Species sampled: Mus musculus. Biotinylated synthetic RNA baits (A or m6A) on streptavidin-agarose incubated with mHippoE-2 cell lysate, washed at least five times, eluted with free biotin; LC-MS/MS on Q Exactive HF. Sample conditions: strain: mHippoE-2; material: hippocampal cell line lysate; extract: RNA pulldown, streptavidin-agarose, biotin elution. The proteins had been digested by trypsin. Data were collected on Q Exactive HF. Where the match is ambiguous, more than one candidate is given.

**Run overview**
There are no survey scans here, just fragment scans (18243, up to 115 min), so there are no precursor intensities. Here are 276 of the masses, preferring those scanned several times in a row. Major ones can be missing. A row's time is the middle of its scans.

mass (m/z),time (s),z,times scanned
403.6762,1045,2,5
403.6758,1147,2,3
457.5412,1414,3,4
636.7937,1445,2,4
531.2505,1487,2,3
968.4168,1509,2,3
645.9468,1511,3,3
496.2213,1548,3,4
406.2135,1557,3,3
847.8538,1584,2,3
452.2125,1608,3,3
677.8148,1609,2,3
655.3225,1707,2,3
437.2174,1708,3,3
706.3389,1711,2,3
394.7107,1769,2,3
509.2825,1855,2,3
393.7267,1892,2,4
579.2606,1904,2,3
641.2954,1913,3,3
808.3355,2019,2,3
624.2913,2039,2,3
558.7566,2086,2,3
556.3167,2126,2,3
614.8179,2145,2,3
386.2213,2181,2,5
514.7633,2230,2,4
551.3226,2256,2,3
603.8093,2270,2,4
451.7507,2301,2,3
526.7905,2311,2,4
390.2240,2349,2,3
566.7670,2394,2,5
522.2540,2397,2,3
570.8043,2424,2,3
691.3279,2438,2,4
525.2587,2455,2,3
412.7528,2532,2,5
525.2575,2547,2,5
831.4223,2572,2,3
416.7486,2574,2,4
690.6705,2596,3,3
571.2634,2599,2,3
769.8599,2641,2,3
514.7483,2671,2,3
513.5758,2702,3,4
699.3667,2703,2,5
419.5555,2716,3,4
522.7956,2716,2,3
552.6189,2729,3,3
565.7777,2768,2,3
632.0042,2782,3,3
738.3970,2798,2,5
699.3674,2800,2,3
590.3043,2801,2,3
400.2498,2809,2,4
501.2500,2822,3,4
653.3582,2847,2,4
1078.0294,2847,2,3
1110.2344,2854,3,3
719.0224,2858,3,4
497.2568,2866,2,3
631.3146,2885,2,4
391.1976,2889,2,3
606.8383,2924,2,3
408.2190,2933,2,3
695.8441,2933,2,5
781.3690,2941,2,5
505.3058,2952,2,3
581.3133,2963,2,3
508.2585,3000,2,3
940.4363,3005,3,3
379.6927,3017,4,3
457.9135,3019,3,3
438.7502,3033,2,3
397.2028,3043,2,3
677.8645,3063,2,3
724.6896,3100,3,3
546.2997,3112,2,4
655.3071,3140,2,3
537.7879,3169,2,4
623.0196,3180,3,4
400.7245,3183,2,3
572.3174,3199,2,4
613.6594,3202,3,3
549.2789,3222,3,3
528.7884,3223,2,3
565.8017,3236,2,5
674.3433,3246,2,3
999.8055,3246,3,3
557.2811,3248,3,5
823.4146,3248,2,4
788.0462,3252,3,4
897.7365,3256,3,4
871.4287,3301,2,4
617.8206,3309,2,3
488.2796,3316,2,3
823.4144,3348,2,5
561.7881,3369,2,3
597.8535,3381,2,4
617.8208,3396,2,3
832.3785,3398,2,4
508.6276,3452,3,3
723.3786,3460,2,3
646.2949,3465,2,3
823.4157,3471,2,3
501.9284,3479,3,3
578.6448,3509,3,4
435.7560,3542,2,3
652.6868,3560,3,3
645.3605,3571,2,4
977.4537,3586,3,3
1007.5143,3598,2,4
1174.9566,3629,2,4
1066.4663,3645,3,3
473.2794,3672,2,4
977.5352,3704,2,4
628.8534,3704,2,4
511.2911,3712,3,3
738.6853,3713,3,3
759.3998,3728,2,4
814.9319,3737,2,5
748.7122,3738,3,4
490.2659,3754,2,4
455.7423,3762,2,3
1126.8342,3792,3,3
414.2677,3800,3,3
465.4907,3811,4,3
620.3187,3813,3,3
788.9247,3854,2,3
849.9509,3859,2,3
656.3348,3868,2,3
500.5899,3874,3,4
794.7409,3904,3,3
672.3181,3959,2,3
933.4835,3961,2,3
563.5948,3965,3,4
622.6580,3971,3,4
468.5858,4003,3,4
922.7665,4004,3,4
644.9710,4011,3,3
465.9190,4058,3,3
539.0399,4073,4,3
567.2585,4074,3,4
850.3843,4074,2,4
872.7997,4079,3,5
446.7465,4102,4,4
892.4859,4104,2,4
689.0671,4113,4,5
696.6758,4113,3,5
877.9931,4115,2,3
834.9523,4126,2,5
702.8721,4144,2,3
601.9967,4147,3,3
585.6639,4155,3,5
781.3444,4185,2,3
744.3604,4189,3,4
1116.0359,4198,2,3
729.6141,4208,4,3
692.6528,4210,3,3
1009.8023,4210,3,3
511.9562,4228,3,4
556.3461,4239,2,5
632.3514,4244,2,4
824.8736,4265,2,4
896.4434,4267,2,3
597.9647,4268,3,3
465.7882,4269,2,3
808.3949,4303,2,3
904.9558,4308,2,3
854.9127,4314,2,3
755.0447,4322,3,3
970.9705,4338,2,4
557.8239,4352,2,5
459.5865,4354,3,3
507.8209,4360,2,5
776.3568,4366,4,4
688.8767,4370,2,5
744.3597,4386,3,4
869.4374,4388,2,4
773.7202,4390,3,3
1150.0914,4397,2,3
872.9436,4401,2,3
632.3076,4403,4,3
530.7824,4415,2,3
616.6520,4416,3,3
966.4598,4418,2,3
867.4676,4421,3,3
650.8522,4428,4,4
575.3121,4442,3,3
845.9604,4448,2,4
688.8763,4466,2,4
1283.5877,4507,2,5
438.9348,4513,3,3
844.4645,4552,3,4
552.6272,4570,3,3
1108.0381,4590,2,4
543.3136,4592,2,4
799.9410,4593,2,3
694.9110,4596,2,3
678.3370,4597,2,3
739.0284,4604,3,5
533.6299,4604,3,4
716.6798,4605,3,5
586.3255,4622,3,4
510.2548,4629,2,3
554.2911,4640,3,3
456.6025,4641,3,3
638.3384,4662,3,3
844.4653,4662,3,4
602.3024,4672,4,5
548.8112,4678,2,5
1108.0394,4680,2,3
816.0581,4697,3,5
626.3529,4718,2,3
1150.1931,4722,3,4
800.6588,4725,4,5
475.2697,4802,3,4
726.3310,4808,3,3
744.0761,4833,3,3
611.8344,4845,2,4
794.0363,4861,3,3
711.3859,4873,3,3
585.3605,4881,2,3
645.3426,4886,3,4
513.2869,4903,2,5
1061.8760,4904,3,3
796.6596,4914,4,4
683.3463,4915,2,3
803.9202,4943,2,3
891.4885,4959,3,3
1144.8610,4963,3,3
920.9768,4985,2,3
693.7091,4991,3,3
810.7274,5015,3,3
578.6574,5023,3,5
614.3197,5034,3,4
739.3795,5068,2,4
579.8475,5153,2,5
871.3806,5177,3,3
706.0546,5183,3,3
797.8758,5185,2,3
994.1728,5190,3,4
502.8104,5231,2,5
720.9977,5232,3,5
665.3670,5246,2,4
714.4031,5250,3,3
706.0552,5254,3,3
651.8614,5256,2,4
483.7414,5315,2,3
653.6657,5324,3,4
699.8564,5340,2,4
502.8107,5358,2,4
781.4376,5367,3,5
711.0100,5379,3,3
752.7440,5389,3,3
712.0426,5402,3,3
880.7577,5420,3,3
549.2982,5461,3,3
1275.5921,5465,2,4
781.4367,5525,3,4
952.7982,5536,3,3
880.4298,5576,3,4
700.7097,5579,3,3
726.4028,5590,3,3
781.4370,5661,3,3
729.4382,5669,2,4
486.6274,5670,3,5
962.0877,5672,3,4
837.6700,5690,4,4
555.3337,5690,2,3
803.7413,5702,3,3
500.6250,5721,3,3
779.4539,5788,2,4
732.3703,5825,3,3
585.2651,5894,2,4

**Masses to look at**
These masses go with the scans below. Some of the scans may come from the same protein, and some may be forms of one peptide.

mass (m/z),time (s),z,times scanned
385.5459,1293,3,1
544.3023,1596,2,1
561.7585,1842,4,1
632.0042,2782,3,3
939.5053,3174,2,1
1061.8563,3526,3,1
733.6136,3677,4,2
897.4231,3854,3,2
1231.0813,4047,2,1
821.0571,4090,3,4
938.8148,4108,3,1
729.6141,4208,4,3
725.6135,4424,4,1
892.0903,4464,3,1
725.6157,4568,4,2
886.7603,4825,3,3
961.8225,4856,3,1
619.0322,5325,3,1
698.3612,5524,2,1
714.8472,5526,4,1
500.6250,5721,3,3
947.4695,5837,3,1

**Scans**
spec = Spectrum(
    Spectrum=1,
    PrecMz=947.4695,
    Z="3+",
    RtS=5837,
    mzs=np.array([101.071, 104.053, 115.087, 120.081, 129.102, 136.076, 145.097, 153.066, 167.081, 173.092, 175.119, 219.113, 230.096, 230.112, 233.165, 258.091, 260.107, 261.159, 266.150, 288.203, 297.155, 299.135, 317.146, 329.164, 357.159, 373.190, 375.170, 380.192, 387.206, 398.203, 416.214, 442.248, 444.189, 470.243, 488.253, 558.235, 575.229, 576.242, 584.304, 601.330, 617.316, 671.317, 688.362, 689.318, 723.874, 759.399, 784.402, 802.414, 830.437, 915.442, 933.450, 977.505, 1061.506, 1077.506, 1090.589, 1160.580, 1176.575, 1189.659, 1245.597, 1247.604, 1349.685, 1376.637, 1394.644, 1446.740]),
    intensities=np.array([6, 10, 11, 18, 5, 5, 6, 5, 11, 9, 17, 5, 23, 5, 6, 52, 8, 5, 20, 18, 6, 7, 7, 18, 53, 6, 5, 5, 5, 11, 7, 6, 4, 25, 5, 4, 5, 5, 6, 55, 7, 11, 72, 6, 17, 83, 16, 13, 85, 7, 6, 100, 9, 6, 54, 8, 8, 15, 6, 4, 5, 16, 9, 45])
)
Shortlist:
1) TAGSVC[+57.0215]LLMQVSM[+15.9949]PC[+57.0215]VLFAASPSELR - good
From: RNA 3'-terminal phosphate cyclase (RtcA, Q9D7H3)
Assigned peaks: immonium Q = 101.071, immonium M = 104.053, immonium F = 120.081, a2 = 145.097, b2 = 173.092, y1 = 175.119, internal FA = 219.113, internal PC[+57.0215]-CO = 230.096, b3 = 230.112, internal LF-CO = 233.165, internal PC[+57.0215] = 258.091, internal VC[+57.0215] = 260.107, internal LF = 261.159, y2 = 288.203, b4-H2O = 299.135, b4 = 317.146, internal PC[+57.0215]V = 357.159, internal VC[+57.0215]L = 373.190, internal C[+57.0215]LL = 387.206, b5-H2O = 398.203, b5 = 416.214, internal PC[+57.0215]VL = 470.243, b6-H2O = 558.235, b6 = 576.242, y5-NH3 = 584.304, y5 = 601.330, internal PC[+57.0215]VLF = 617.316, b7-H2O = 671.317, y6 = 688.362, y13²⁺ = 723.874, y7 = 759.399, b8-H2O = 784.402, b8 = 802.414, y8 = 830.437, b9-H2O = 915.442, b9 = 933.450, y9 = 977.505, b10 = 1061.506, y10 = 1090.589, b11 = 1160.580, y11 = 1189.659, b12 = 1247.604, y12 = 1349.685, b13-H2O = 1376.637, b13 = 1394.644, y13 = 1446.740

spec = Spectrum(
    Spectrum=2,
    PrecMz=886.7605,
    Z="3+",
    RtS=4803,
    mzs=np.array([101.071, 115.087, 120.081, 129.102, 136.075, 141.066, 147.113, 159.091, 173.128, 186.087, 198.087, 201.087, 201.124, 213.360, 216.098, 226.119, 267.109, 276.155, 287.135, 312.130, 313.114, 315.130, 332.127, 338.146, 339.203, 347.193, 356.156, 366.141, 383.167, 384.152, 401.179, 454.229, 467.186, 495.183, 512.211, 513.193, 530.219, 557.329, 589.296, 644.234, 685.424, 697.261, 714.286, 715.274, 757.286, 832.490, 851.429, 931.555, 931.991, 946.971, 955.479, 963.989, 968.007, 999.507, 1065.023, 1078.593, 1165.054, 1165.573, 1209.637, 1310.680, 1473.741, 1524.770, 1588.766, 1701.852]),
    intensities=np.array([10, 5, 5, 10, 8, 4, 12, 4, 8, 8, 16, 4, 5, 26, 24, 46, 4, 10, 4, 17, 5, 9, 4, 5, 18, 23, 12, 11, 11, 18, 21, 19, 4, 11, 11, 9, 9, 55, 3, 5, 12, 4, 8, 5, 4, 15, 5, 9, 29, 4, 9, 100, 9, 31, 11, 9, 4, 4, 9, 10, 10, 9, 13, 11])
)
Shortlist:
1) GGTNAEMAPQIDYTMM[+15.9949]VFKPIAEK - good
From: RNA 3'-terminal phosphate cyclase (RtcA, Q9D7H3)
Assigned peaks: immonium Q = 101.071, immonium F = 120.081, y1-H2O = 129.102, immonium Y = 136.075, y1 = 147.113, internal NA = 186.087, b3-H2O = 198.087, internal AE = 201.087, b3 = 216.098, internal PQ = 226.119, y2 = 276.155, internal TNA = 287.135, b4-H2O = 312.130, b4-NH3 = 313.114, internal NAE = 315.130, internal AEM = 332.127, internal PQI = 339.203, y3 = 347.193, b5-H2O = 383.167, b5-NH3 = 384.152, b5 = 401.179, internal PQID = 454.229, b6-H2O = 512.211, b6-NH3 = 513.193, b6 = 530.219, y5 = 557.329, b7-NH3 = 644.234, y6 = 685.424, b8-H2O = 714.286, b8-NH3 = 715.274, y7 = 832.490, y14²⁺ = 851.429, y8 = 931.555, y16-CH4SO²⁺ = 931.991, y16-NH3²⁺ = 955.479, y16²⁺ = 963.989, y17²⁺ = 999.507, y18²⁺ = 1065.023, y9 = 1078.593, y20²⁺ = 1165.054, y10 = 1209.637, y11 = 1310.680, y12 = 1473.741, y13-CH4SO = 1524.770, y13 = 1588.766, y14 = 1701.852

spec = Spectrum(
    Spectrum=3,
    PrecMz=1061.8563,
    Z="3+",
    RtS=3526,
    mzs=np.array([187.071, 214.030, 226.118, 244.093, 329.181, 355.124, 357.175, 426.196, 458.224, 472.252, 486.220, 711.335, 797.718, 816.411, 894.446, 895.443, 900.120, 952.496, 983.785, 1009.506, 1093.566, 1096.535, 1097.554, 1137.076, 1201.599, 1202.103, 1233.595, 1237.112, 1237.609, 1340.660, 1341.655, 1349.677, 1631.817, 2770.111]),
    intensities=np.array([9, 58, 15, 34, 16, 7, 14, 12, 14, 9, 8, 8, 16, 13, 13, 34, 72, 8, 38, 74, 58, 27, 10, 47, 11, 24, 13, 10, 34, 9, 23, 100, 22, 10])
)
Shortlist:
1) GEGLEPQAESPSVLGTPISTHSPPSQQPEAR - good
From: Rho GTPase-activating protein 21 (Arhgap21, Q6DFV3)
Assigned peaks: b2 = 187.071, internal PQ = 226.118, b3 = 244.093, a4 = 329.181, b4 = 357.175, internal EPQA = 426.196, a5 = 458.224, y4 = 472.252, b5 = 486.220, b7 = 711.335, y15²⁺ = 816.411, y8-H2O = 894.446, y17²⁺ = 895.443, y9 = 1009.506, y21²⁺ = 1093.566, y10 = 1096.535, y22²⁺ = 1137.076, y23²⁺ = 1201.599, y23²⁺ isotope = 1202.103, y11 = 1233.595, y24²⁺ = 1237.112, y26-H2O²⁺ = 1340.660, y26²⁺ = 1349.677, y15 = 1631.817

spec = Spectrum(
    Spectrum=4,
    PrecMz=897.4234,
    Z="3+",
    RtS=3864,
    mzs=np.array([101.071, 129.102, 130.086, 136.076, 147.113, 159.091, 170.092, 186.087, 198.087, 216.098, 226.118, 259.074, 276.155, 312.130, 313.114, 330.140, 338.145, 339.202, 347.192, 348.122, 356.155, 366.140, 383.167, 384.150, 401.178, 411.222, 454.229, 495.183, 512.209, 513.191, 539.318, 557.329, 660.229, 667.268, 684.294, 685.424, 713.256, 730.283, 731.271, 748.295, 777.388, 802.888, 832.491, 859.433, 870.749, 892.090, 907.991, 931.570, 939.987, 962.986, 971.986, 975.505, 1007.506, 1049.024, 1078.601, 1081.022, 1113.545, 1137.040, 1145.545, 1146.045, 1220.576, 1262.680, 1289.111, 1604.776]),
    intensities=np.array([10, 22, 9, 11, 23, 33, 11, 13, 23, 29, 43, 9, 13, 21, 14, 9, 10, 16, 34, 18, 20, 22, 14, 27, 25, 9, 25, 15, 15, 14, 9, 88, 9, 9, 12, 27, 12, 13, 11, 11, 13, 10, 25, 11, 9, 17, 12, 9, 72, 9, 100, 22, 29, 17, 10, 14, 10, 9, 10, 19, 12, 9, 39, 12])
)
Shortlist:
1) GGTNAEM[+15.9949]APQIDYTM[+31.9898]MVFKPIAEK - tentative
2) GGTNAEM[+15.9949]APQIDYTMM[+31.9898]VFKPIAEK - tentative
From: RNA 3'-terminal phosphate cyclase (RtcA, Q9D7H3)
Assigned peaks, assuming the first: immonium Q = 101.071, y1-H2O = 129.102, y1-NH3 = 130.086, immonium Y = 136.076, y1 = 147.113, internal NA = 186.087, b3-H2O = 198.087, b3 = 216.098, internal PQ = 226.118, y2 = 276.155, b4-H2O = 312.130, b4-NH3 = 313.114, b4 = 330.140, internal PQI = 339.202, y3 = 347.192, internal AEM[+15.9949] = 348.122, b5-H2O = 383.167, b5-NH3 = 384.150, b5 = 401.178, internal PIAE = 411.222, internal PQID = 454.229, b6-H2O = 512.209, b6-NH3 = 513.191, y5-H2O = 539.318, y5 = 557.329, b7-NH3 = 660.229, b8-CH4SO = 684.294, y6 = 685.424, b8-H2O = 730.283, b8-NH3 = 731.271, b8 = 748.295, y13²⁺ = 802.888, y7 = 832.491, y14²⁺ = 859.433, y16-H2O²⁺ = 962.986, y16²⁺ = 971.986, y17²⁺ = 1007.506, y18-CH4SO²⁺ = 1049.024, y18²⁺ = 1081.022, y19-CH4SO²⁺ = 1113.545, y19-NH3²⁺ = 1137.040, y19²⁺ = 1145.545, y19²⁺ isotope = 1146.045, y13 = 1604.776

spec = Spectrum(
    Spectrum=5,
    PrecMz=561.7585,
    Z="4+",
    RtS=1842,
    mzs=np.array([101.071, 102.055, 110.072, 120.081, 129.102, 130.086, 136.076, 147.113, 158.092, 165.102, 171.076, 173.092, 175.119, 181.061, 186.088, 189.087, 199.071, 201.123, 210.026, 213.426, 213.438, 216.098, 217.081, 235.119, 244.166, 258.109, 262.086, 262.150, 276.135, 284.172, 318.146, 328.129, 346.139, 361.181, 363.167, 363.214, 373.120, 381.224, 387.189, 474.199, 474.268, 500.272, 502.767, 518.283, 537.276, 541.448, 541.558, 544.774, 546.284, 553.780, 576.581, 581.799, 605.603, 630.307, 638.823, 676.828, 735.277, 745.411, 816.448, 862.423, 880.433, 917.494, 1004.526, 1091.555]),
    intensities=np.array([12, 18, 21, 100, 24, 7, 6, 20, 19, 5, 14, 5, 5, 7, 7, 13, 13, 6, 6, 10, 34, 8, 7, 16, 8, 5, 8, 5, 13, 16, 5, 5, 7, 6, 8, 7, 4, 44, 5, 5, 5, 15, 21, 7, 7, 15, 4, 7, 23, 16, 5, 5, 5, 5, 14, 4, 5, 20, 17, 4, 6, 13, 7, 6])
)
Shortlist:
1) ESFQNM[+15.9949]SQNASSTANIHPHK - firm
From: Rho GTPase-activating protein 21 (Arhgap21, Q6DFV3)
Assigned peaks: immonium Q = 101.071, a1 = 102.055, immonium H = 110.072, immonium F = 120.081, y1-H2O = 129.102, y1-NH3 = 130.086, y1 = 147.113, internal NA-CO = 158.092, internal TA = 173.092, internal NA = 186.088, a2 = 189.087, b2-H2O = 199.071, internal SQ = 216.098, b2 = 217.081, internal HP = 235.119, internal NM[+15.9949] = 262.086, internal FQ = 276.135, y2 = 284.172, b3-H2O = 346.139, internal SFQ = 363.167, y3-H2O = 363.214, y3 = 381.224, b4-H2O = 474.199, y4-H2O = 500.272, y9²⁺ = 502.767, y4 = 518.283, y10-H2O²⁺ = 537.276, y10²⁺ = 546.284, y11²⁺ = 581.799, y12-NH3²⁺ = 630.307, y12²⁺ = 638.823, b6-H2O = 735.277, y6 = 745.411, y7 = 816.448, y8 = 917.494, y9 = 1004.526, y10 = 1091.555

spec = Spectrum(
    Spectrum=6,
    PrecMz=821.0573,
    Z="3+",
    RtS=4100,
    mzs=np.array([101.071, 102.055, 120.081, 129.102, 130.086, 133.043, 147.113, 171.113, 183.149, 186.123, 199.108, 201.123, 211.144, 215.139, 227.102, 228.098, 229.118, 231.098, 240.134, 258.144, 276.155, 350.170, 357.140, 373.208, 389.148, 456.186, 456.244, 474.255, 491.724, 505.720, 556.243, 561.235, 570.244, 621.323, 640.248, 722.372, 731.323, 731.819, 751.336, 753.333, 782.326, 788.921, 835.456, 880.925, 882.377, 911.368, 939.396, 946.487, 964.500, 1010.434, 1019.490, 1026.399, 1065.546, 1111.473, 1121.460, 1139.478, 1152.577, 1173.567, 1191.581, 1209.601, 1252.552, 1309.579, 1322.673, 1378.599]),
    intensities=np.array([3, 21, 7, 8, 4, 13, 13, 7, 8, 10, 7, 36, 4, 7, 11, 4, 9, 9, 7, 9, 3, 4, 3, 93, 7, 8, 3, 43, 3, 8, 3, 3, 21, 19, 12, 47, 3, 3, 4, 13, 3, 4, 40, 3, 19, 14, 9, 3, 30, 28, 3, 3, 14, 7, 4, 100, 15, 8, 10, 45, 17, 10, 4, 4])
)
Shortlist:
1) DLC[+57.0215]GGHLEGAEIGSTEITFTPEK - firm
From: RNA 3'-terminal phosphate cyclase (RtcA, Q9D7H3)
Assigned peaks: immonium E = 102.055, immonium F = 120.081, y1-H2O = 129.102, y1-NH3 = 130.086, immonium C(cam) = 133.043, y1 = 147.113, internal IG = 171.113, internal TP = 199.108, a2 = 201.123, internal IT = 215.139, internal PE = 227.102, b2 = 229.118, internal TE = 231.098, y2-H2O = 258.144, y2 = 276.155, internal TFT = 350.170, y3 = 373.208, b3 = 389.148, y4-H2O = 456.244, y4 = 474.255, b10²⁺ = 505.720, b11-H2O²⁺ = 561.235, b11²⁺ = 570.244, y5 = 621.323, b6 = 640.248, y6 = 722.372, b7 = 753.333, y7 = 835.456, b8 = 882.377, b9 = 939.396, y8-H2O = 946.487, y8 = 964.500, b10 = 1010.434, y9 = 1065.546, b11-H2O = 1121.460, b11 = 1139.478, y10 = 1152.577, y22²⁺ = 1173.567, y11-H2O = 1191.581, y11 = 1209.601, b12 = 1252.552, b13 = 1309.579, y12 = 1322.673, b14-H2O = 1378.599

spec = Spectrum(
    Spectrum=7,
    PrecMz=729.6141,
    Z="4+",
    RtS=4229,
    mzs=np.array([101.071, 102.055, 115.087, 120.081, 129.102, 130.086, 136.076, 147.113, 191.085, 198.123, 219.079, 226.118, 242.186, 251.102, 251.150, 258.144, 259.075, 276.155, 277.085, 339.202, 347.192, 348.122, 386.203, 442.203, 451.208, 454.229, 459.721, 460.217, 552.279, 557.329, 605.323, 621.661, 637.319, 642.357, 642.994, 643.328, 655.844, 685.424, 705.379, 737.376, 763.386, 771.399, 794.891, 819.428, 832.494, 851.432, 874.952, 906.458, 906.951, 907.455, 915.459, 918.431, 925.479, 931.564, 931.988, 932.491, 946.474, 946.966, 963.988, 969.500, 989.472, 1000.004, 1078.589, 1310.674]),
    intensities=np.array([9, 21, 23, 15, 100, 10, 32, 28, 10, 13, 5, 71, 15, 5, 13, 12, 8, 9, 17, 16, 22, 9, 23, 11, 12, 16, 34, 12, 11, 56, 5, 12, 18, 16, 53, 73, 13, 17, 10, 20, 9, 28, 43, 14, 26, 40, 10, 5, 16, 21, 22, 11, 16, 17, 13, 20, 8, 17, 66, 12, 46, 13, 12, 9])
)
Relative to scan 2, the neutral mass is about 257.17 Da heavier. Shared peaks include scan 2's y5, y6, y7, y8, y9, y11, y14²⁺ and y16²⁺.
Shortlist:
1) LKGGTNAEM[+15.9949]APQIDYTMM[+15.9949]VFKPIAEK - good
2) LKGGTNAEM[+15.9949]APQIDYTM[+15.9949]MVFKPIAEK - speculative
From: RNA 3'-terminal phosphate cyclase (RtcA, Q9D7H3)
Assigned peaks, assuming the first: immonium Q = 101.071, immonium E = 102.055, immonium F = 120.081, y1-H2O = 129.102, y1-NH3 = 130.086, immonium Y = 136.076, y1 = 147.113, internal M[+15.9949]A-CO = 191.085, internal PQ-CO = 198.123, internal M[+15.9949]A = 219.079, internal PQ = 226.118, b2 = 242.186, y2-H2O = 258.144, internal EM[+15.9949]-H2O = 259.075, y2 = 276.155, internal EM[+15.9949] = 277.085, b4-NH3 = 339.202, y3 = 347.192, internal AEM[+15.9949] = 348.122, b8²⁺ = 386.203, b9-NH3²⁺ = 451.208, internal PQID = 454.229, b9²⁺ = 459.721, y5 = 557.329, y10²⁺ = 605.323, b7 = 642.357, y16³⁺ = 642.994, y16³⁺ isotope = 643.328, y11²⁺ = 655.844, y6 = 685.424, y12-CH4SO²⁺ = 705.379, y12²⁺ = 737.376, b8 = 771.399, y13²⁺ = 794.891, y14-CH4SO²⁺ = 819.428, y7 = 832.494, y14²⁺ = 851.432, y15-H2O²⁺ = 906.458, y15-NH3²⁺ = 906.951, y15-NH3²⁺ isotope = 907.455, y15²⁺ = 915.459, b9 = 918.431, b10-CH4SO = 925.479, y8 = 931.564, y16-CH4SO²⁺ = 931.988, y16-CH4SO²⁺ isotope = 932.491, y16²⁺ = 963.988, b10 = 989.472, y9 = 1078.589, y11 = 1310.674

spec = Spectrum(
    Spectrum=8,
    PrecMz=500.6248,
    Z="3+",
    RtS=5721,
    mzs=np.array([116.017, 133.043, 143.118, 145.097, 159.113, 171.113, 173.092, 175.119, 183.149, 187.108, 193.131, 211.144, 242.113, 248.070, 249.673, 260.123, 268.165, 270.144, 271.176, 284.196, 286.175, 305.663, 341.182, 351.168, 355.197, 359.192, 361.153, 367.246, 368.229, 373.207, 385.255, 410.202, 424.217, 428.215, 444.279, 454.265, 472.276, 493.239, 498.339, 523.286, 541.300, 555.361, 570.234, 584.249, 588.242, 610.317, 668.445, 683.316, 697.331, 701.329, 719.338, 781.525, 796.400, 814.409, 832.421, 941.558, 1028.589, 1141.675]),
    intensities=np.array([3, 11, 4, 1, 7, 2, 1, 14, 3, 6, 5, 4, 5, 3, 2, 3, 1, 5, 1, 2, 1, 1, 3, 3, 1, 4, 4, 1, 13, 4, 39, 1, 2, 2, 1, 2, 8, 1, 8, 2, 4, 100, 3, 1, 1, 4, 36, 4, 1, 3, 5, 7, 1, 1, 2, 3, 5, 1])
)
Shortlist:
1) VSTALSC[+57.0215]LLGLPLR - firm
From: RNA 3'-terminal phosphate cyclase (RtcA, Q9D7H3)
Assigned peaks: immonium C(cam) = 133.043, internal LG-CO = 143.118, internal TA-CO = 145.097, a2 = 159.113, internal LG = 171.113, internal TA = 173.092, y1 = 175.119, internal LP-CO = 183.149, b2 = 187.108, y3²⁺ = 193.131, internal LP = 211.144, internal STA-H2O = 242.113, internal SC[+57.0215] = 248.070, y4²⁺ = 249.673, internal STA = 260.123, internal GLP = 268.165, b3-H2O = 270.144, y2-NH3 = 271.176, internal LLG = 284.196, internal TAL = 286.175, b4-H2O = 341.182, b4 = 359.192, internal LSC[+57.0215] = 361.153, y3-H2O = 367.246, y3-NH3 = 368.229, internal STAL = 373.207, y3 = 385.255, a5 = 444.279, b5-H2O = 454.265, b5 = 472.276, y4 = 498.339, b6-H2O = 541.300, y5 = 555.361, y6 = 668.445, b7-H2O = 701.329, b7 = 719.338, y7 = 781.525, b8-H2O = 814.409, b8 = 832.421, y8 = 941.558, y9 = 1028.589, y10 = 1141.675

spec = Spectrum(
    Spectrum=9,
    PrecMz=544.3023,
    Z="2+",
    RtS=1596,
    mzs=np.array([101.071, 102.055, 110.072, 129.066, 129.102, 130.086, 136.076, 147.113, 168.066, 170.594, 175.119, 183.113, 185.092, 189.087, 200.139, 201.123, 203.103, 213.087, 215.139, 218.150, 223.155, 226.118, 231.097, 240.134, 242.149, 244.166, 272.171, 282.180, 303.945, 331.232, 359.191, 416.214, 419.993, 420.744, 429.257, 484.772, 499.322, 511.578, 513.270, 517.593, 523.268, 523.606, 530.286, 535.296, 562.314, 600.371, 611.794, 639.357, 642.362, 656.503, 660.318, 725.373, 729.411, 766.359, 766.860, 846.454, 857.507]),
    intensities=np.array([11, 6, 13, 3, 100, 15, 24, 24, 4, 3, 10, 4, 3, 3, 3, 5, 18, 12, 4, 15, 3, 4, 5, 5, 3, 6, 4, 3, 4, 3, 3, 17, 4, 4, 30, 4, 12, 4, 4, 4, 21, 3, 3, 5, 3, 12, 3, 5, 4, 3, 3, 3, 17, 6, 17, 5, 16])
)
Shortlist:
1) TEKETPALAK - firm
From: Rho GTPase-activating protein 21 (Arhgap21, Q6DFV3)
Assigned peaks: immonium E = 102.055, y1-H2O = 129.102, y1-NH3 = 130.086, y1 = 147.113, y2-H2O = 200.139, y2-NH3 = 201.123, a2 = 203.103, b2-H2O = 213.087, y2 = 218.150, b2 = 231.097, internal PAL = 282.180, y3 = 331.232, b3 = 359.191, y8-NH3²⁺ = 420.744, y8²⁺ = 429.257, y9-H2O²⁺ = 484.772, y5 = 499.322, p-H2O²⁺ = 535.296, y6 = 600.371, y7 = 729.411, y8 = 857.507

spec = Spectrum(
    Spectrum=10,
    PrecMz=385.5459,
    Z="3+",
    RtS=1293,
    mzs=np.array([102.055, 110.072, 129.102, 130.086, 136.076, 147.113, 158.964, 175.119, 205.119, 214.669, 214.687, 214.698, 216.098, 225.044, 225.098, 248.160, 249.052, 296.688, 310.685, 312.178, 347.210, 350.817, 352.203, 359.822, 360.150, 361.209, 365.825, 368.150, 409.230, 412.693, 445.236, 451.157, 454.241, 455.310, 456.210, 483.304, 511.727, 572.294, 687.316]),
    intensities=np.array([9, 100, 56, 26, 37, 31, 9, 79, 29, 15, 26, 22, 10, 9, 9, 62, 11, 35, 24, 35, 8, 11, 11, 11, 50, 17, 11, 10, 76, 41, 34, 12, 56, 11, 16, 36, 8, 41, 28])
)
Shortlist:
1) IRGGVHTADTK - fair
From: RNA 3'-terminal phosphate cyclase (RtcA, Q9D7H3), if the peptide is right
Assigned peaks: immonium H = 110.072, y1-H2O = 129.102, y1-NH3 = 130.086, y1 = 147.113, y2 = 248.160, b6²⁺ = 310.685, b7-H2O²⁺ = 352.203, b7²⁺ = 361.209, b9-H2O²⁺ = 445.236, b9²⁺ = 454.241, a5 = 455.310, b5 = 483.304

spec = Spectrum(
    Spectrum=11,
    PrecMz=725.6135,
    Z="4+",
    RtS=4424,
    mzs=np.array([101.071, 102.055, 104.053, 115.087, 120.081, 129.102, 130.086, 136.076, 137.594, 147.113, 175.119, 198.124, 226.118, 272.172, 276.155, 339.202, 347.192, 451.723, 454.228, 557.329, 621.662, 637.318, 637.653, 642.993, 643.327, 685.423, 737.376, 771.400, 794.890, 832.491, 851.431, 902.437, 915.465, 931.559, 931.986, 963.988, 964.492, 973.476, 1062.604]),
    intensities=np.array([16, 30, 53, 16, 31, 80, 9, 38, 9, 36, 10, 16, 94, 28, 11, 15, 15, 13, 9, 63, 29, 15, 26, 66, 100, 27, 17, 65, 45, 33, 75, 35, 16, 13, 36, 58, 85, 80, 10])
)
Compared with scan 7, this peptide measures about 16.00 Da lighter. The peaks in common include that scan's y7, y8, y12²⁺, y13²⁺, y14²⁺, y15²⁺, y16²⁺ and y16³⁺. Moved by the same mass, divided by the ion's charge: that scan's b9 to 902.437, b9²⁺ to 451.723, b10 to 973.476, y9 to 1062.604.
Shortlist:
1) LKGGTNAEMAPQIDYTM[+15.9949]MVFKPIAEK - fair
2) LKGGTNAEMAPQIDYTMM[+15.9949]VFKPIAEK - speculative
From: RNA 3'-terminal phosphate cyclase (RtcA, Q9D7H3)
Assigned peaks, assuming the first: immonium Q = 101.071, immonium E = 102.055, immonium M = 104.053, immonium F = 120.081, y1-H2O = 129.102, y1-NH3 = 130.086, immonium Y = 136.076, y1 = 147.113, internal PQ-CO = 198.124, internal PQ = 226.118, y2 = 276.155, b4-NH3 = 339.202, y3 = 347.192, b9²⁺ = 451.723, internal PQID = 454.228, y5 = 557.329, y16³⁺ = 642.993, y16³⁺ isotope = 643.327, y6 = 685.423, y12²⁺ = 737.376, b8 = 771.400, y13²⁺ = 794.890, y7 = 832.491, y14²⁺ = 851.431, b9 = 902.437, y15²⁺ = 915.465, y8 = 931.559, y16-CH4SO²⁺ = 931.986, y16²⁺ = 963.988, y16²⁺ isotope = 964.492, b10 = 973.476, y9 = 1062.604

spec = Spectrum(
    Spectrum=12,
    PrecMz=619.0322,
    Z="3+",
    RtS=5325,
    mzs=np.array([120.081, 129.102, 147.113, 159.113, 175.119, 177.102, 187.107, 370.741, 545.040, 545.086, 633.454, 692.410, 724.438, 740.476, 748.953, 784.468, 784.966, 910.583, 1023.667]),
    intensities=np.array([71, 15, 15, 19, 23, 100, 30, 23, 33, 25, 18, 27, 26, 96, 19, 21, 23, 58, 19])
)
Compared with scan 8, the neutral mass is about 355.22 Da heavier. Shared peaks include scan 8's b2. Moved by the same mass, divided by the ion's charge: that scan's y3 to 740.476 (y6 here), y3²⁺ to 370.741 (y6²⁺ here), y5 to 910.583 (y8 here), y6 to 1023.667 (y9 here).
Shortlist:
1) VSTALSC[+57.0215]LLGLPLRVQK - firm
From: RNA 3'-terminal phosphate cyclase (RtcA, Q9D7H3)
Assigned peaks: y1-H2O = 129.102, y1 = 147.113, a2 = 159.113, b2 = 187.107, y6²⁺ = 370.741, y12²⁺ = 692.410, y6 = 740.476, y13²⁺ = 748.953, y14²⁺ = 784.468, y14²⁺ isotope = 784.966, y8 = 910.583, y9 = 1023.667

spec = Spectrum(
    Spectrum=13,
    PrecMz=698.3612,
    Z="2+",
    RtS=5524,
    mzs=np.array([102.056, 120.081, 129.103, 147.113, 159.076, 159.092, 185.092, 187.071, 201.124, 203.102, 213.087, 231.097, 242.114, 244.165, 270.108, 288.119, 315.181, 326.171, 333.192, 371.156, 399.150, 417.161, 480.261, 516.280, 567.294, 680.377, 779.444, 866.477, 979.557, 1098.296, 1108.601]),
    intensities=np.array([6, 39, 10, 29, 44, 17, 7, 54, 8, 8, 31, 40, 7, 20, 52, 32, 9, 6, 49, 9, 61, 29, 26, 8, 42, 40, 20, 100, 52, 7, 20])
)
Shortlist:
1) DATEISVLSFWK - firm
From: Rho GTPase-activating protein 21 (Arhgap21, Q6DFV3)
Assigned peaks: immonium E = 102.056, immonium F = 120.081, y1-H2O = 129.103, y1 = 147.113, a2 = 159.076, immonium W = 159.092, b2 = 187.071, internal IS = 201.124, internal TE-CO = 203.102, internal TE-H2O = 213.087, internal TE = 231.097, b3-H2O = 270.108, b3 = 288.119, y2-H2O = 315.181, y2 = 333.192, b4-H2O = 399.150, b4 = 417.161, y3 = 480.261, y4 = 567.294, y5 = 680.377, y6 = 779.444, y7 = 866.477, y8 = 979.557, y9 = 1108.601

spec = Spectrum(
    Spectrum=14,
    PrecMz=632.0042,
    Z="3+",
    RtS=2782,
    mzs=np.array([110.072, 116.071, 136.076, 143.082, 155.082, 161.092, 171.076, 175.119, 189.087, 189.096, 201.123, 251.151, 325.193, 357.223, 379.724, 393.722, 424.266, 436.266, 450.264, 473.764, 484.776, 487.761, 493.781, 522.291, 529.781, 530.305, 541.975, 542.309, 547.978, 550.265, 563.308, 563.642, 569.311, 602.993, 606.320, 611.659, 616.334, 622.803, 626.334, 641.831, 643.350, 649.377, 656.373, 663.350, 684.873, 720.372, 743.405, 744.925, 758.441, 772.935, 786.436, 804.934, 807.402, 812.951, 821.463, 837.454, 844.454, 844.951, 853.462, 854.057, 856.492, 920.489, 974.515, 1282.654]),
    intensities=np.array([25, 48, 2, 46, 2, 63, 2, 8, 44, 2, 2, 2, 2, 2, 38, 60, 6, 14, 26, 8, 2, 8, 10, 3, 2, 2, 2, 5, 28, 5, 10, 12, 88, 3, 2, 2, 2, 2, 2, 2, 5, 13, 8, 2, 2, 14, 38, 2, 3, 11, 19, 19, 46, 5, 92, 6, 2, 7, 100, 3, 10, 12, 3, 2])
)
Shortlist:
1) STPGLRPQHLSGLEM[+15.9949]VR - firm
From: RNA 3'-terminal phosphate cyclase (RtcA, Q9D7H3)
Assigned peaks: immonium H = 110.072, a2 = 161.092, b2-H2O = 171.076, y1 = 175.119, b2 = 189.087, y3-CH4SO = 357.223, internal PGLR = 424.266, b9²⁺ = 487.761, y4 = 550.265, y15³⁺ = 569.311, y16³⁺ = 602.993, b12²⁺ = 616.334, y11²⁺ = 641.831, internal PGLRPQ = 649.377, y6-CH4SO = 656.373, y5 = 663.350, y6 = 720.372, y7-CH4SO = 743.405, y14-CH4SO²⁺ = 772.935, y14²⁺ = 804.934, y7 = 807.402, y15-CH4SO²⁺ = 821.463, b8 = 837.454, y15-H2O²⁺ = 844.454, y15-NH3²⁺ = 844.951, y15²⁺ = 853.462, y8-CH4SO = 856.492, y8 = 920.489, b9 = 974.515, y11 = 1282.654

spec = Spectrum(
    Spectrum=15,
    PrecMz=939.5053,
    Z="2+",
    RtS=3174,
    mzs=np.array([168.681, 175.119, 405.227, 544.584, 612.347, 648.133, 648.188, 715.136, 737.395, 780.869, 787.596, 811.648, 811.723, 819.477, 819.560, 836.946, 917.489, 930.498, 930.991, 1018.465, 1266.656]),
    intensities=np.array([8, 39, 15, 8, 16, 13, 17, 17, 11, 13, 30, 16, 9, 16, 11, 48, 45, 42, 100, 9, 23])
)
Shortlist:
1) STPGLRPQHLSGLEMVR - tentative
From: RNA 3'-terminal phosphate cyclase (RtcA, Q9D7H3), if the peptide is right
Assigned peaks: y1 = 175.119, y3 = 405.227, b6 = 612.347, b14²⁺ = 737.395, y15-NH3²⁺ = 836.946, p-H2O²⁺ = 930.498, p-NH3²⁺ = 930.991, y11 = 1266.656

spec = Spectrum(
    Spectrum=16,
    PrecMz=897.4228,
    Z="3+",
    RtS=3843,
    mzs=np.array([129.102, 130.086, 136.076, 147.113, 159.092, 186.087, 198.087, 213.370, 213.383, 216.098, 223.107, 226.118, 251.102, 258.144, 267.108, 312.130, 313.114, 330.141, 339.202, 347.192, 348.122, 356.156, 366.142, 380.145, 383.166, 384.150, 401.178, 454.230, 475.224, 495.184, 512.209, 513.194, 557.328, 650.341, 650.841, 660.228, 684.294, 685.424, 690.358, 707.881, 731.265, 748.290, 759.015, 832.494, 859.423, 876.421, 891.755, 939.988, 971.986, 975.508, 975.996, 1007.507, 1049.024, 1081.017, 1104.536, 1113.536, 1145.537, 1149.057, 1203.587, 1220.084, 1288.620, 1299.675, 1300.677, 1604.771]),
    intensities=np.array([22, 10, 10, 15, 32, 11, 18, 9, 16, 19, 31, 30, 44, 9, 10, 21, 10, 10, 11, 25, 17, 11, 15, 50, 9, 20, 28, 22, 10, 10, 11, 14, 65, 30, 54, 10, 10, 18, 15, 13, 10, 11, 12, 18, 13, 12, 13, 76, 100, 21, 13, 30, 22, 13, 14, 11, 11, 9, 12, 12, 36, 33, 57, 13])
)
Shortlist:
1) GGTNAEM[+15.9949]APQIDYTMM[+31.9898]VFKPIAEK - tentative
2) GGTNAEM[+15.9949]APQIDYTM[+31.9898]MVFKPIAEK - tentative
From: RNA 3'-terminal phosphate cyclase (RtcA, Q9D7H3)
Assigned peaks, assuming the first: y1-H2O = 129.102, y1-NH3 = 130.086, immonium Y = 136.076, y1 = 147.113, internal NA = 186.087, b3-H2O = 198.087, b3 = 216.098, internal PQ = 226.118, y2-H2O = 258.144, b4-H2O = 312.130, b4-NH3 = 313.114, b4 = 330.141, internal PQI = 339.202, y3 = 347.192, internal AEM[+15.9949] = 348.122, internal DYT = 380.145, b5-H2O = 383.166, b5-NH3 = 384.150, b5 = 401.178, internal PQID = 454.230, b6-H2O = 512.209, b6-NH3 = 513.194, y5 = 557.328, b7-NH3 = 660.228, b8-CH4SO = 684.294, y6 = 685.424, b8-NH3 = 731.265, b8 = 748.290, y7 = 832.494, y14²⁺ = 859.423, y16²⁺ = 971.986, y17²⁺ = 1007.507, y18-CH4SO²⁺ = 1049.024, y18²⁺ = 1081.017, y19²⁺ = 1145.537, y13 = 1604.771

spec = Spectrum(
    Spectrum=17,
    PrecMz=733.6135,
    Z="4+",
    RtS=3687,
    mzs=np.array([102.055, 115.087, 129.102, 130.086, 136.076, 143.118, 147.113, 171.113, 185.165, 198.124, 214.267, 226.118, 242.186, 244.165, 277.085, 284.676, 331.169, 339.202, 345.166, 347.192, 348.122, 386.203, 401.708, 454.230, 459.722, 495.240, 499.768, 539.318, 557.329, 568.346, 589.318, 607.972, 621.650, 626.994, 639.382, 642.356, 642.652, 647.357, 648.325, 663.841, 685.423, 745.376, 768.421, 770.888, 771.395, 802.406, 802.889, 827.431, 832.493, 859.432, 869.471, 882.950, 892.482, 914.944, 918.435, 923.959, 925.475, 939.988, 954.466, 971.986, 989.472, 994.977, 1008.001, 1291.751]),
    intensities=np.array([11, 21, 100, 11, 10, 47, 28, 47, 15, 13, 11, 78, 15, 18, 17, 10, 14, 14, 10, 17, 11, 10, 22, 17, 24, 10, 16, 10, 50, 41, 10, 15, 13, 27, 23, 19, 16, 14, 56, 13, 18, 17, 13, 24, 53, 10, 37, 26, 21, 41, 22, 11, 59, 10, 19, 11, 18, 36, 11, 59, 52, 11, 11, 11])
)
Shortlist:
1) LKGGTNAEM[+15.9949]APQIDYTMM[+31.9898]VFKPIAEK - tentative
2) LKGGTNAEM[+15.9949]APQIDYTM[+31.9898]MVFKPIAEK - tentative
From: RNA 3'-terminal phosphate cyclase (RtcA, Q9D7H3)
Assigned peaks, assuming the first: immonium E = 102.055, y1-H2O = 129.102, y1-NH3 = 130.086, immonium Y = 136.076, y1 = 147.113, internal PQ-CO = 198.124, internal PQ = 226.118, b2 = 242.186, internal EM[+15.9949] = 277.085, b4-NH3 = 339.202, y3 = 347.192, internal AEM[+15.9949] = 348.122, b8²⁺ = 386.203, internal PQID = 454.230, b9²⁺ = 459.722, b10²⁺ = 495.240, y5-H2O = 539.318, y5 = 557.329, b7 = 642.356, y16³⁺ = 648.325, y11²⁺ = 663.841, y6 = 685.423, y12²⁺ = 745.376, b8 = 771.395, y13²⁺ = 802.889, y7 = 832.493, y14²⁺ = 859.432, y15-NH3²⁺ = 914.944, b9 = 918.435, b10-CH4SO = 925.475, y16²⁺ = 971.986, b10 = 989.472

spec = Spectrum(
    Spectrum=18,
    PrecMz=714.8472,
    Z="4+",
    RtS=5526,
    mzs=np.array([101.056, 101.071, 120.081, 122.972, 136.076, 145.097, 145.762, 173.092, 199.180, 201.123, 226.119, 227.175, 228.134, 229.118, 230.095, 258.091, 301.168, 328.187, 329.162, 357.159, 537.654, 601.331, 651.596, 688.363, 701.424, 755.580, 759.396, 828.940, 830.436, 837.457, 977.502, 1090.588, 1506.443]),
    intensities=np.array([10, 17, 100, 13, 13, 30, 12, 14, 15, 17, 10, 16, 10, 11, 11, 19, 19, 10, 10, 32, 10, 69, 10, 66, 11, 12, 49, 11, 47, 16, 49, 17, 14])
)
Against scan 1, the neutral mass is about 15.97 Da heavier. Recurring here: scan 1's b2, y5, y6, y7, y8, y9 and y10.
Shortlist:
1) TAGSVC[+57.0215]LLM[+15.9949]QVSM[+15.9949]PC[+57.0215]VLFAASPSELR - good
From: RNA 3'-terminal phosphate cyclase (RtcA, Q9D7H3)
Assigned peaks: immonium Q = 101.071, immonium F = 120.081, a2 = 145.097, b2 = 173.092, internal LL-CO = 199.180, internal LL = 227.175, internal QV = 228.134, internal PC[+57.0215]-CO = 230.095, internal PC[+57.0215] = 258.091, y5²⁺ = 301.168, internal PC[+57.0215]V = 357.159, y5 = 601.331, y6 = 688.363, y7 = 759.396, y8 = 830.436, y9 = 977.502, y10 = 1090.588

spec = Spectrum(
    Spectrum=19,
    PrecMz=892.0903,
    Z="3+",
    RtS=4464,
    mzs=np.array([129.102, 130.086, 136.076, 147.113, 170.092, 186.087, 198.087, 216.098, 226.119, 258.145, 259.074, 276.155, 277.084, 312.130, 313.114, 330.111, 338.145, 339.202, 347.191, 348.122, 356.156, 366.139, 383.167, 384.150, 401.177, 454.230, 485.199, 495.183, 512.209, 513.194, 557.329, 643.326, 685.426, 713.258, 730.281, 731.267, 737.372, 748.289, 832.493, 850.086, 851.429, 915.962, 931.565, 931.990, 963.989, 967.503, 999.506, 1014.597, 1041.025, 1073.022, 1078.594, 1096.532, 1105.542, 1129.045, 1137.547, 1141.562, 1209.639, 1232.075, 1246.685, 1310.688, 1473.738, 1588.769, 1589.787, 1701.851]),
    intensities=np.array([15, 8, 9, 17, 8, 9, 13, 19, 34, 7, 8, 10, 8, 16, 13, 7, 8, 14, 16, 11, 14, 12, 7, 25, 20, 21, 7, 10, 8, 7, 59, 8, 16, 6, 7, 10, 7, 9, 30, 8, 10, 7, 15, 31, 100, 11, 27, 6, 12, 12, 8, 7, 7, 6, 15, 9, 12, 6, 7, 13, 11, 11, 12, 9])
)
Compared with scan 2, this peptide measures about 15.99 Da heavier. Shared peaks include scan 2's y10, y11, y12, y13, y14, y14²⁺, y16²⁺ and y17²⁺. Moved by the same mass, divided by the ion's charge: that scan's y18²⁺ to 1073.022.
Shortlist:
1) GGTNAEM[+15.9949]APQIDYTMM[+15.9949]VFKPIAEK - good
From: RNA 3'-terminal phosphate cyclase (RtcA, Q9D7H3)
Assigned peaks: y1-H2O = 129.102, y1-NH3 = 130.086, immonium Y = 136.076, y1 = 147.113, internal NA = 186.087, b3-H2O = 198.087, b3 = 216.098, internal PQ = 226.119, y2-H2O = 258.145, internal EM[+15.9949]-H2O = 259.074, y2 = 276.155, internal EM[+15.9949] = 277.084, b4-H2O = 312.130, b4-NH3 = 313.114, internal AEM[+15.9949]-H2O = 330.111, internal PQI = 339.202, y3 = 347.191, internal AEM[+15.9949] = 348.122, b5-H2O = 383.167, b5-NH3 = 384.150, b5 = 401.177, internal PQID = 454.230, b6-H2O = 512.209, b6-NH3 = 513.194, y5 = 557.329, y6 = 685.426, b8-H2O = 730.281, b8-NH3 = 731.267, y12²⁺ = 737.372, b8 = 748.289, y7 = 832.493, y14²⁺ = 851.429, y8 = 931.565, y16-CH4SO²⁺ = 931.990, y16²⁺ = 963.989, y17-CH4SO²⁺ = 967.503, y17²⁺ = 999.506, y9-CH4SO = 1014.597, y18-CH4SO²⁺ = 1041.025, y18²⁺ = 1073.022, y9 = 1078.594, y19-CH4SO²⁺ = 1105.542, y19-NH3²⁺ = 1129.045, y19²⁺ = 1137.547, y10 = 1209.639, y11-CH4SO = 1246.685, y11 = 1310.688, y12 = 1473.738, y13 = 1588.769, y14 = 1701.851

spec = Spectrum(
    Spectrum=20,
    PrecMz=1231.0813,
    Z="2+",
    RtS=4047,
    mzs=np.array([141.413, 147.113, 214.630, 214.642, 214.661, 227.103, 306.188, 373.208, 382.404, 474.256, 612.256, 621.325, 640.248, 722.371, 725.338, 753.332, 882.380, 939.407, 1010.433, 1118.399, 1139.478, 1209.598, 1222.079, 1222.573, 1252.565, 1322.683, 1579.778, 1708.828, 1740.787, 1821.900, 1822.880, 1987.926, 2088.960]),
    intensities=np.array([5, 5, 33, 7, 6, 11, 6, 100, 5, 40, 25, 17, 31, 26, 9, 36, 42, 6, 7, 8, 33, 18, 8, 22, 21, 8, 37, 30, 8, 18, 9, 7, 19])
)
Same neutral mass as scan 6, in a different charge state. Recurring here: that scan's b12, y1, y3, y4, y5, y6, y11 and y12.
Shortlist:
1) DLC[+57.0215]GGHLEGAEIGSTEITFTPEK - firm
From: RNA 3'-terminal phosphate cyclase (RtcA, Q9D7H3)
Assigned peaks: y1 = 147.113, internal PE = 227.103, y3 = 373.208, y4 = 474.256, a6 = 612.256, y5 = 621.325, b6 = 640.248, y6 = 722.371, a7 = 725.338, b7 = 753.332, b8 = 882.380, b9 = 939.407, b10 = 1010.433, b11 = 1139.478, y11 = 1209.598, p-H2O²⁺ = 1222.079, p-NH3²⁺ = 1222.573, b12 = 1252.565, y12 = 1322.683, y15 = 1579.778, y16 = 1708.828, y17 = 1821.900, b19 = 1987.926, b20 = 2088.960

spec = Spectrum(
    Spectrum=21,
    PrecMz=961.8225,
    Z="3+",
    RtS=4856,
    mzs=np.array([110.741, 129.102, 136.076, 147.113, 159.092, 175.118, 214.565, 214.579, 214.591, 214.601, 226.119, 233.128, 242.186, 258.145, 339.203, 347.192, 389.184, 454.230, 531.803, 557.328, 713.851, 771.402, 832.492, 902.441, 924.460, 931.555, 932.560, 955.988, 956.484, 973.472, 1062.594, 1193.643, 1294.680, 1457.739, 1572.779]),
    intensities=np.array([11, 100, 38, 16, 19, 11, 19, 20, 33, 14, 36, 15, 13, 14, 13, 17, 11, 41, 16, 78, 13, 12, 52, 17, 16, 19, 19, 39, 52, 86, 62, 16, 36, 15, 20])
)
Relative to scan 7, the neutral mass is about 31.98 Da lighter. Shared peaks include scan 7's b2, b8, y1, y3, y5, y7 and y8.
Shortlist:
1) LKGGTNAEMAPQIDYTMMVFKPIAEK - firm
From: RNA 3'-terminal phosphate cyclase (RtcA, Q9D7H3)
Assigned peaks: y1-H2O = 129.102, immonium Y = 136.076, y1 = 147.113, internal PQ = 226.119, b2 = 242.186, y2-H2O = 258.145, b4-NH3 = 339.203, y3 = 347.192, internal PQID = 454.230, y9²⁺ = 531.803, y5 = 557.328, b14²⁺ = 713.851, b8 = 771.402, y7 = 832.492, b9 = 902.441, y8 = 931.555, y8 isotope = 932.560, y16²⁺ = 955.988, y16²⁺ isotope = 956.484, b10 = 973.472, y9 = 1062.594, y10 = 1193.643, y11 = 1294.680, y12 = 1457.739, y13 = 1572.779

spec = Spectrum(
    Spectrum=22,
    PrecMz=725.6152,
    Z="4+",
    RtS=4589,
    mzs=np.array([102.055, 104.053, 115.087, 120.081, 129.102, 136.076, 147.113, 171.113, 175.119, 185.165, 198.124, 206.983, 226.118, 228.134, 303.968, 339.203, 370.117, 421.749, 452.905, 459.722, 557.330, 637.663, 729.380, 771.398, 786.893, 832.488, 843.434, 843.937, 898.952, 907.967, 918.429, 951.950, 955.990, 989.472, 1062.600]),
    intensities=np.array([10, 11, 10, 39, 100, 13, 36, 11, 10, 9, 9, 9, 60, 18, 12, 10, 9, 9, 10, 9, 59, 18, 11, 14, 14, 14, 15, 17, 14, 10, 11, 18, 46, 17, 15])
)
Compared with scan 7, the neutral mass is about 16.00 Da lighter. The peaks in common include scan 7's b8, b9, b9²⁺, b10, y1, y5 and y7. Moved by the same mass, divided by the ion's charge: scan 7's y9 to 1062.600, y12²⁺ to 729.380, y13²⁺ to 786.893, y14²⁺ to 843.434, y16²⁺ to 955.990.
Shortlist:
1) LKGGTNAEM[+15.9949]APQIDYTMMVFKPIAEK - good
From: RNA 3'-terminal phosphate cyclase (RtcA, Q9D7H3)
Assigned peaks: immonium E = 102.055, immonium M = 104.053, immonium F = 120.081, y1-H2O = 129.102, immonium Y = 136.076, y1 = 147.113, internal PQ-CO = 198.124, internal PQ = 226.118, b4-NH3 = 339.203, b9²⁺ = 459.722, y5 = 557.330, y16³⁺ = 637.663, y12²⁺ = 729.380, b8 = 771.398, y13²⁺ = 786.893, y7 = 832.488, y14²⁺ = 843.434, y14²⁺ isotope = 843.937, y15-NH3²⁺ = 898.952, b9 = 918.429, y16²⁺ = 955.990, b10 = 989.472, y9 = 1062.600

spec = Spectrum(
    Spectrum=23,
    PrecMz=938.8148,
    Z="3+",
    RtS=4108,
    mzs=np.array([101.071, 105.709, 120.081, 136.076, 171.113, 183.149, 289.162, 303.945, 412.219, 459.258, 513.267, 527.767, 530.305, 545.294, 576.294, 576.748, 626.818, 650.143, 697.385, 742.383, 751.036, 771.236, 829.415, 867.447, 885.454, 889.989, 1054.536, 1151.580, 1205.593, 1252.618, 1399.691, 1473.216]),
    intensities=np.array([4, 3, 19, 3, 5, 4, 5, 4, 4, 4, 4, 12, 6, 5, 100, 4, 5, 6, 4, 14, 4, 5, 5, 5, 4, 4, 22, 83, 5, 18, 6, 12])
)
Shortlist:
1) VAATSTLASTSQSPLFTPPQSPDQINR - good
From: Rho GTPase-activating protein 21 (Arhgap21, Q6DFV3)
Assigned peaks: immonium Q = 101.071, immonium F = 120.081, b2 = 171.113, y2 = 289.162, b5-H2O = 412.219, internal PLFT = 459.258, b6-H2O = 513.267, y9²⁺ = 527.767, y4 = 530.305, y10²⁺ = 576.294, y11²⁺ = 626.818, b8-H2O = 697.385, y6 = 742.383, y7 = 829.415, y9 = 1054.536, y10 = 1151.580, b13 = 1205.593, y11 = 1252.618, y12 = 1399.691

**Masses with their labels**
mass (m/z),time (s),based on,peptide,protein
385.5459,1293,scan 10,IRGGVHTADTK (uncertain),"RtcA, if the peptide is right"
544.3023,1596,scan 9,TEKETPALAK,Arhgap21
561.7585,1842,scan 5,ESFQNM[+15.9949]SQNASSTANIHPHK,Arhgap21
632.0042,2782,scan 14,STPGLRPQHLSGLEM[+15.9949]VR,RtcA
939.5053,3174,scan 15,STPGLRPQHLSGLEMVR (uncertain),"RtcA, if the peptide is right"
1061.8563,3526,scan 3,GEGLEPQAESPSVLGTPISTHSPPSQQPEAR,Arhgap21
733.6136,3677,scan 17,LKGGTNAEM[+15.9949]APQIDYTMM[+31.9898]VFKPIAEK (site uncertain),RtcA
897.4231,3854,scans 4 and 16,GGTNAEM[+15.9949]APQIDYTM[+31.9898]MVFKPIAEK (site uncertain),RtcA
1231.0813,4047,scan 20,DLC[+57.0215]GGHLEGAEIGSTEITFTPEK,RtcA
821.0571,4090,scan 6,DLC[+57.0215]GGHLEGAEIGSTEITFTPEK,RtcA
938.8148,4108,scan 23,VAATSTLASTSQSPLFTPPQSPDQINR,Arhgap21
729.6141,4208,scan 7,LKGGTNAEM[+15.9949]APQIDYTMM[+15.9949]VFKPIAEK (site uncertain),RtcA
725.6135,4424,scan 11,LKGGTNAEMAPQIDYTM[+15.9949]MVFKPIAEK (site uncertain),RtcA
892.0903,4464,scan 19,GGTNAEM[+15.9949]APQIDYTMM[+15.9949]VFKPIAEK,RtcA
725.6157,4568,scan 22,LKGGTNAEM[+15.9949]APQIDYTMMVFKPIAEK,RtcA
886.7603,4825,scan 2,GGTNAEMAPQIDYTMM[+15.9949]VFKPIAEK,RtcA
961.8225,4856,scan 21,LKGGTNAEMAPQIDYTMMVFKPIAEK,RtcA
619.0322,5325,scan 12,VSTALSC[+57.0215]LLGLPLRVQK,RtcA
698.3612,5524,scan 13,DATEISVLSFWK,Arhgap21
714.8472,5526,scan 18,TAGSVC[+57.0215]LLM[+15.9949]QVSM[+15.9949]PC[+57.0215]VLFAASPSELR,RtcA
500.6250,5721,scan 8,VSTALSC[+57.0215]LLGLPLR,RtcA
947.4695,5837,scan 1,TAGSVC[+57.0215]LLMQVSM[+15.9949]PC[+57.0215]VLFAASPSELR,RtcA

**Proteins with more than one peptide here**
- Scans 1, 2, 4, 6, 7, 8, 11, 12, 14, 16, 17, 18, 19, 20, 21 and 22: 7 peptides of RNA 3'-terminal phosphate cyclase (RtcA, Q9D7H3). These scans cover residues 22-38, 44-83 and 95-146 of its 366 residues. Scans 10 and 15 may belong here too.
- Scans 3, 5, 9, 13 and 23: 5 peptides of Rho GTPase-activating protein 21 (Arhgap21, Q6DFV3). These scans cover residues 1710-1719, 1796-1807 and 1855-1932 of its 1945 residues.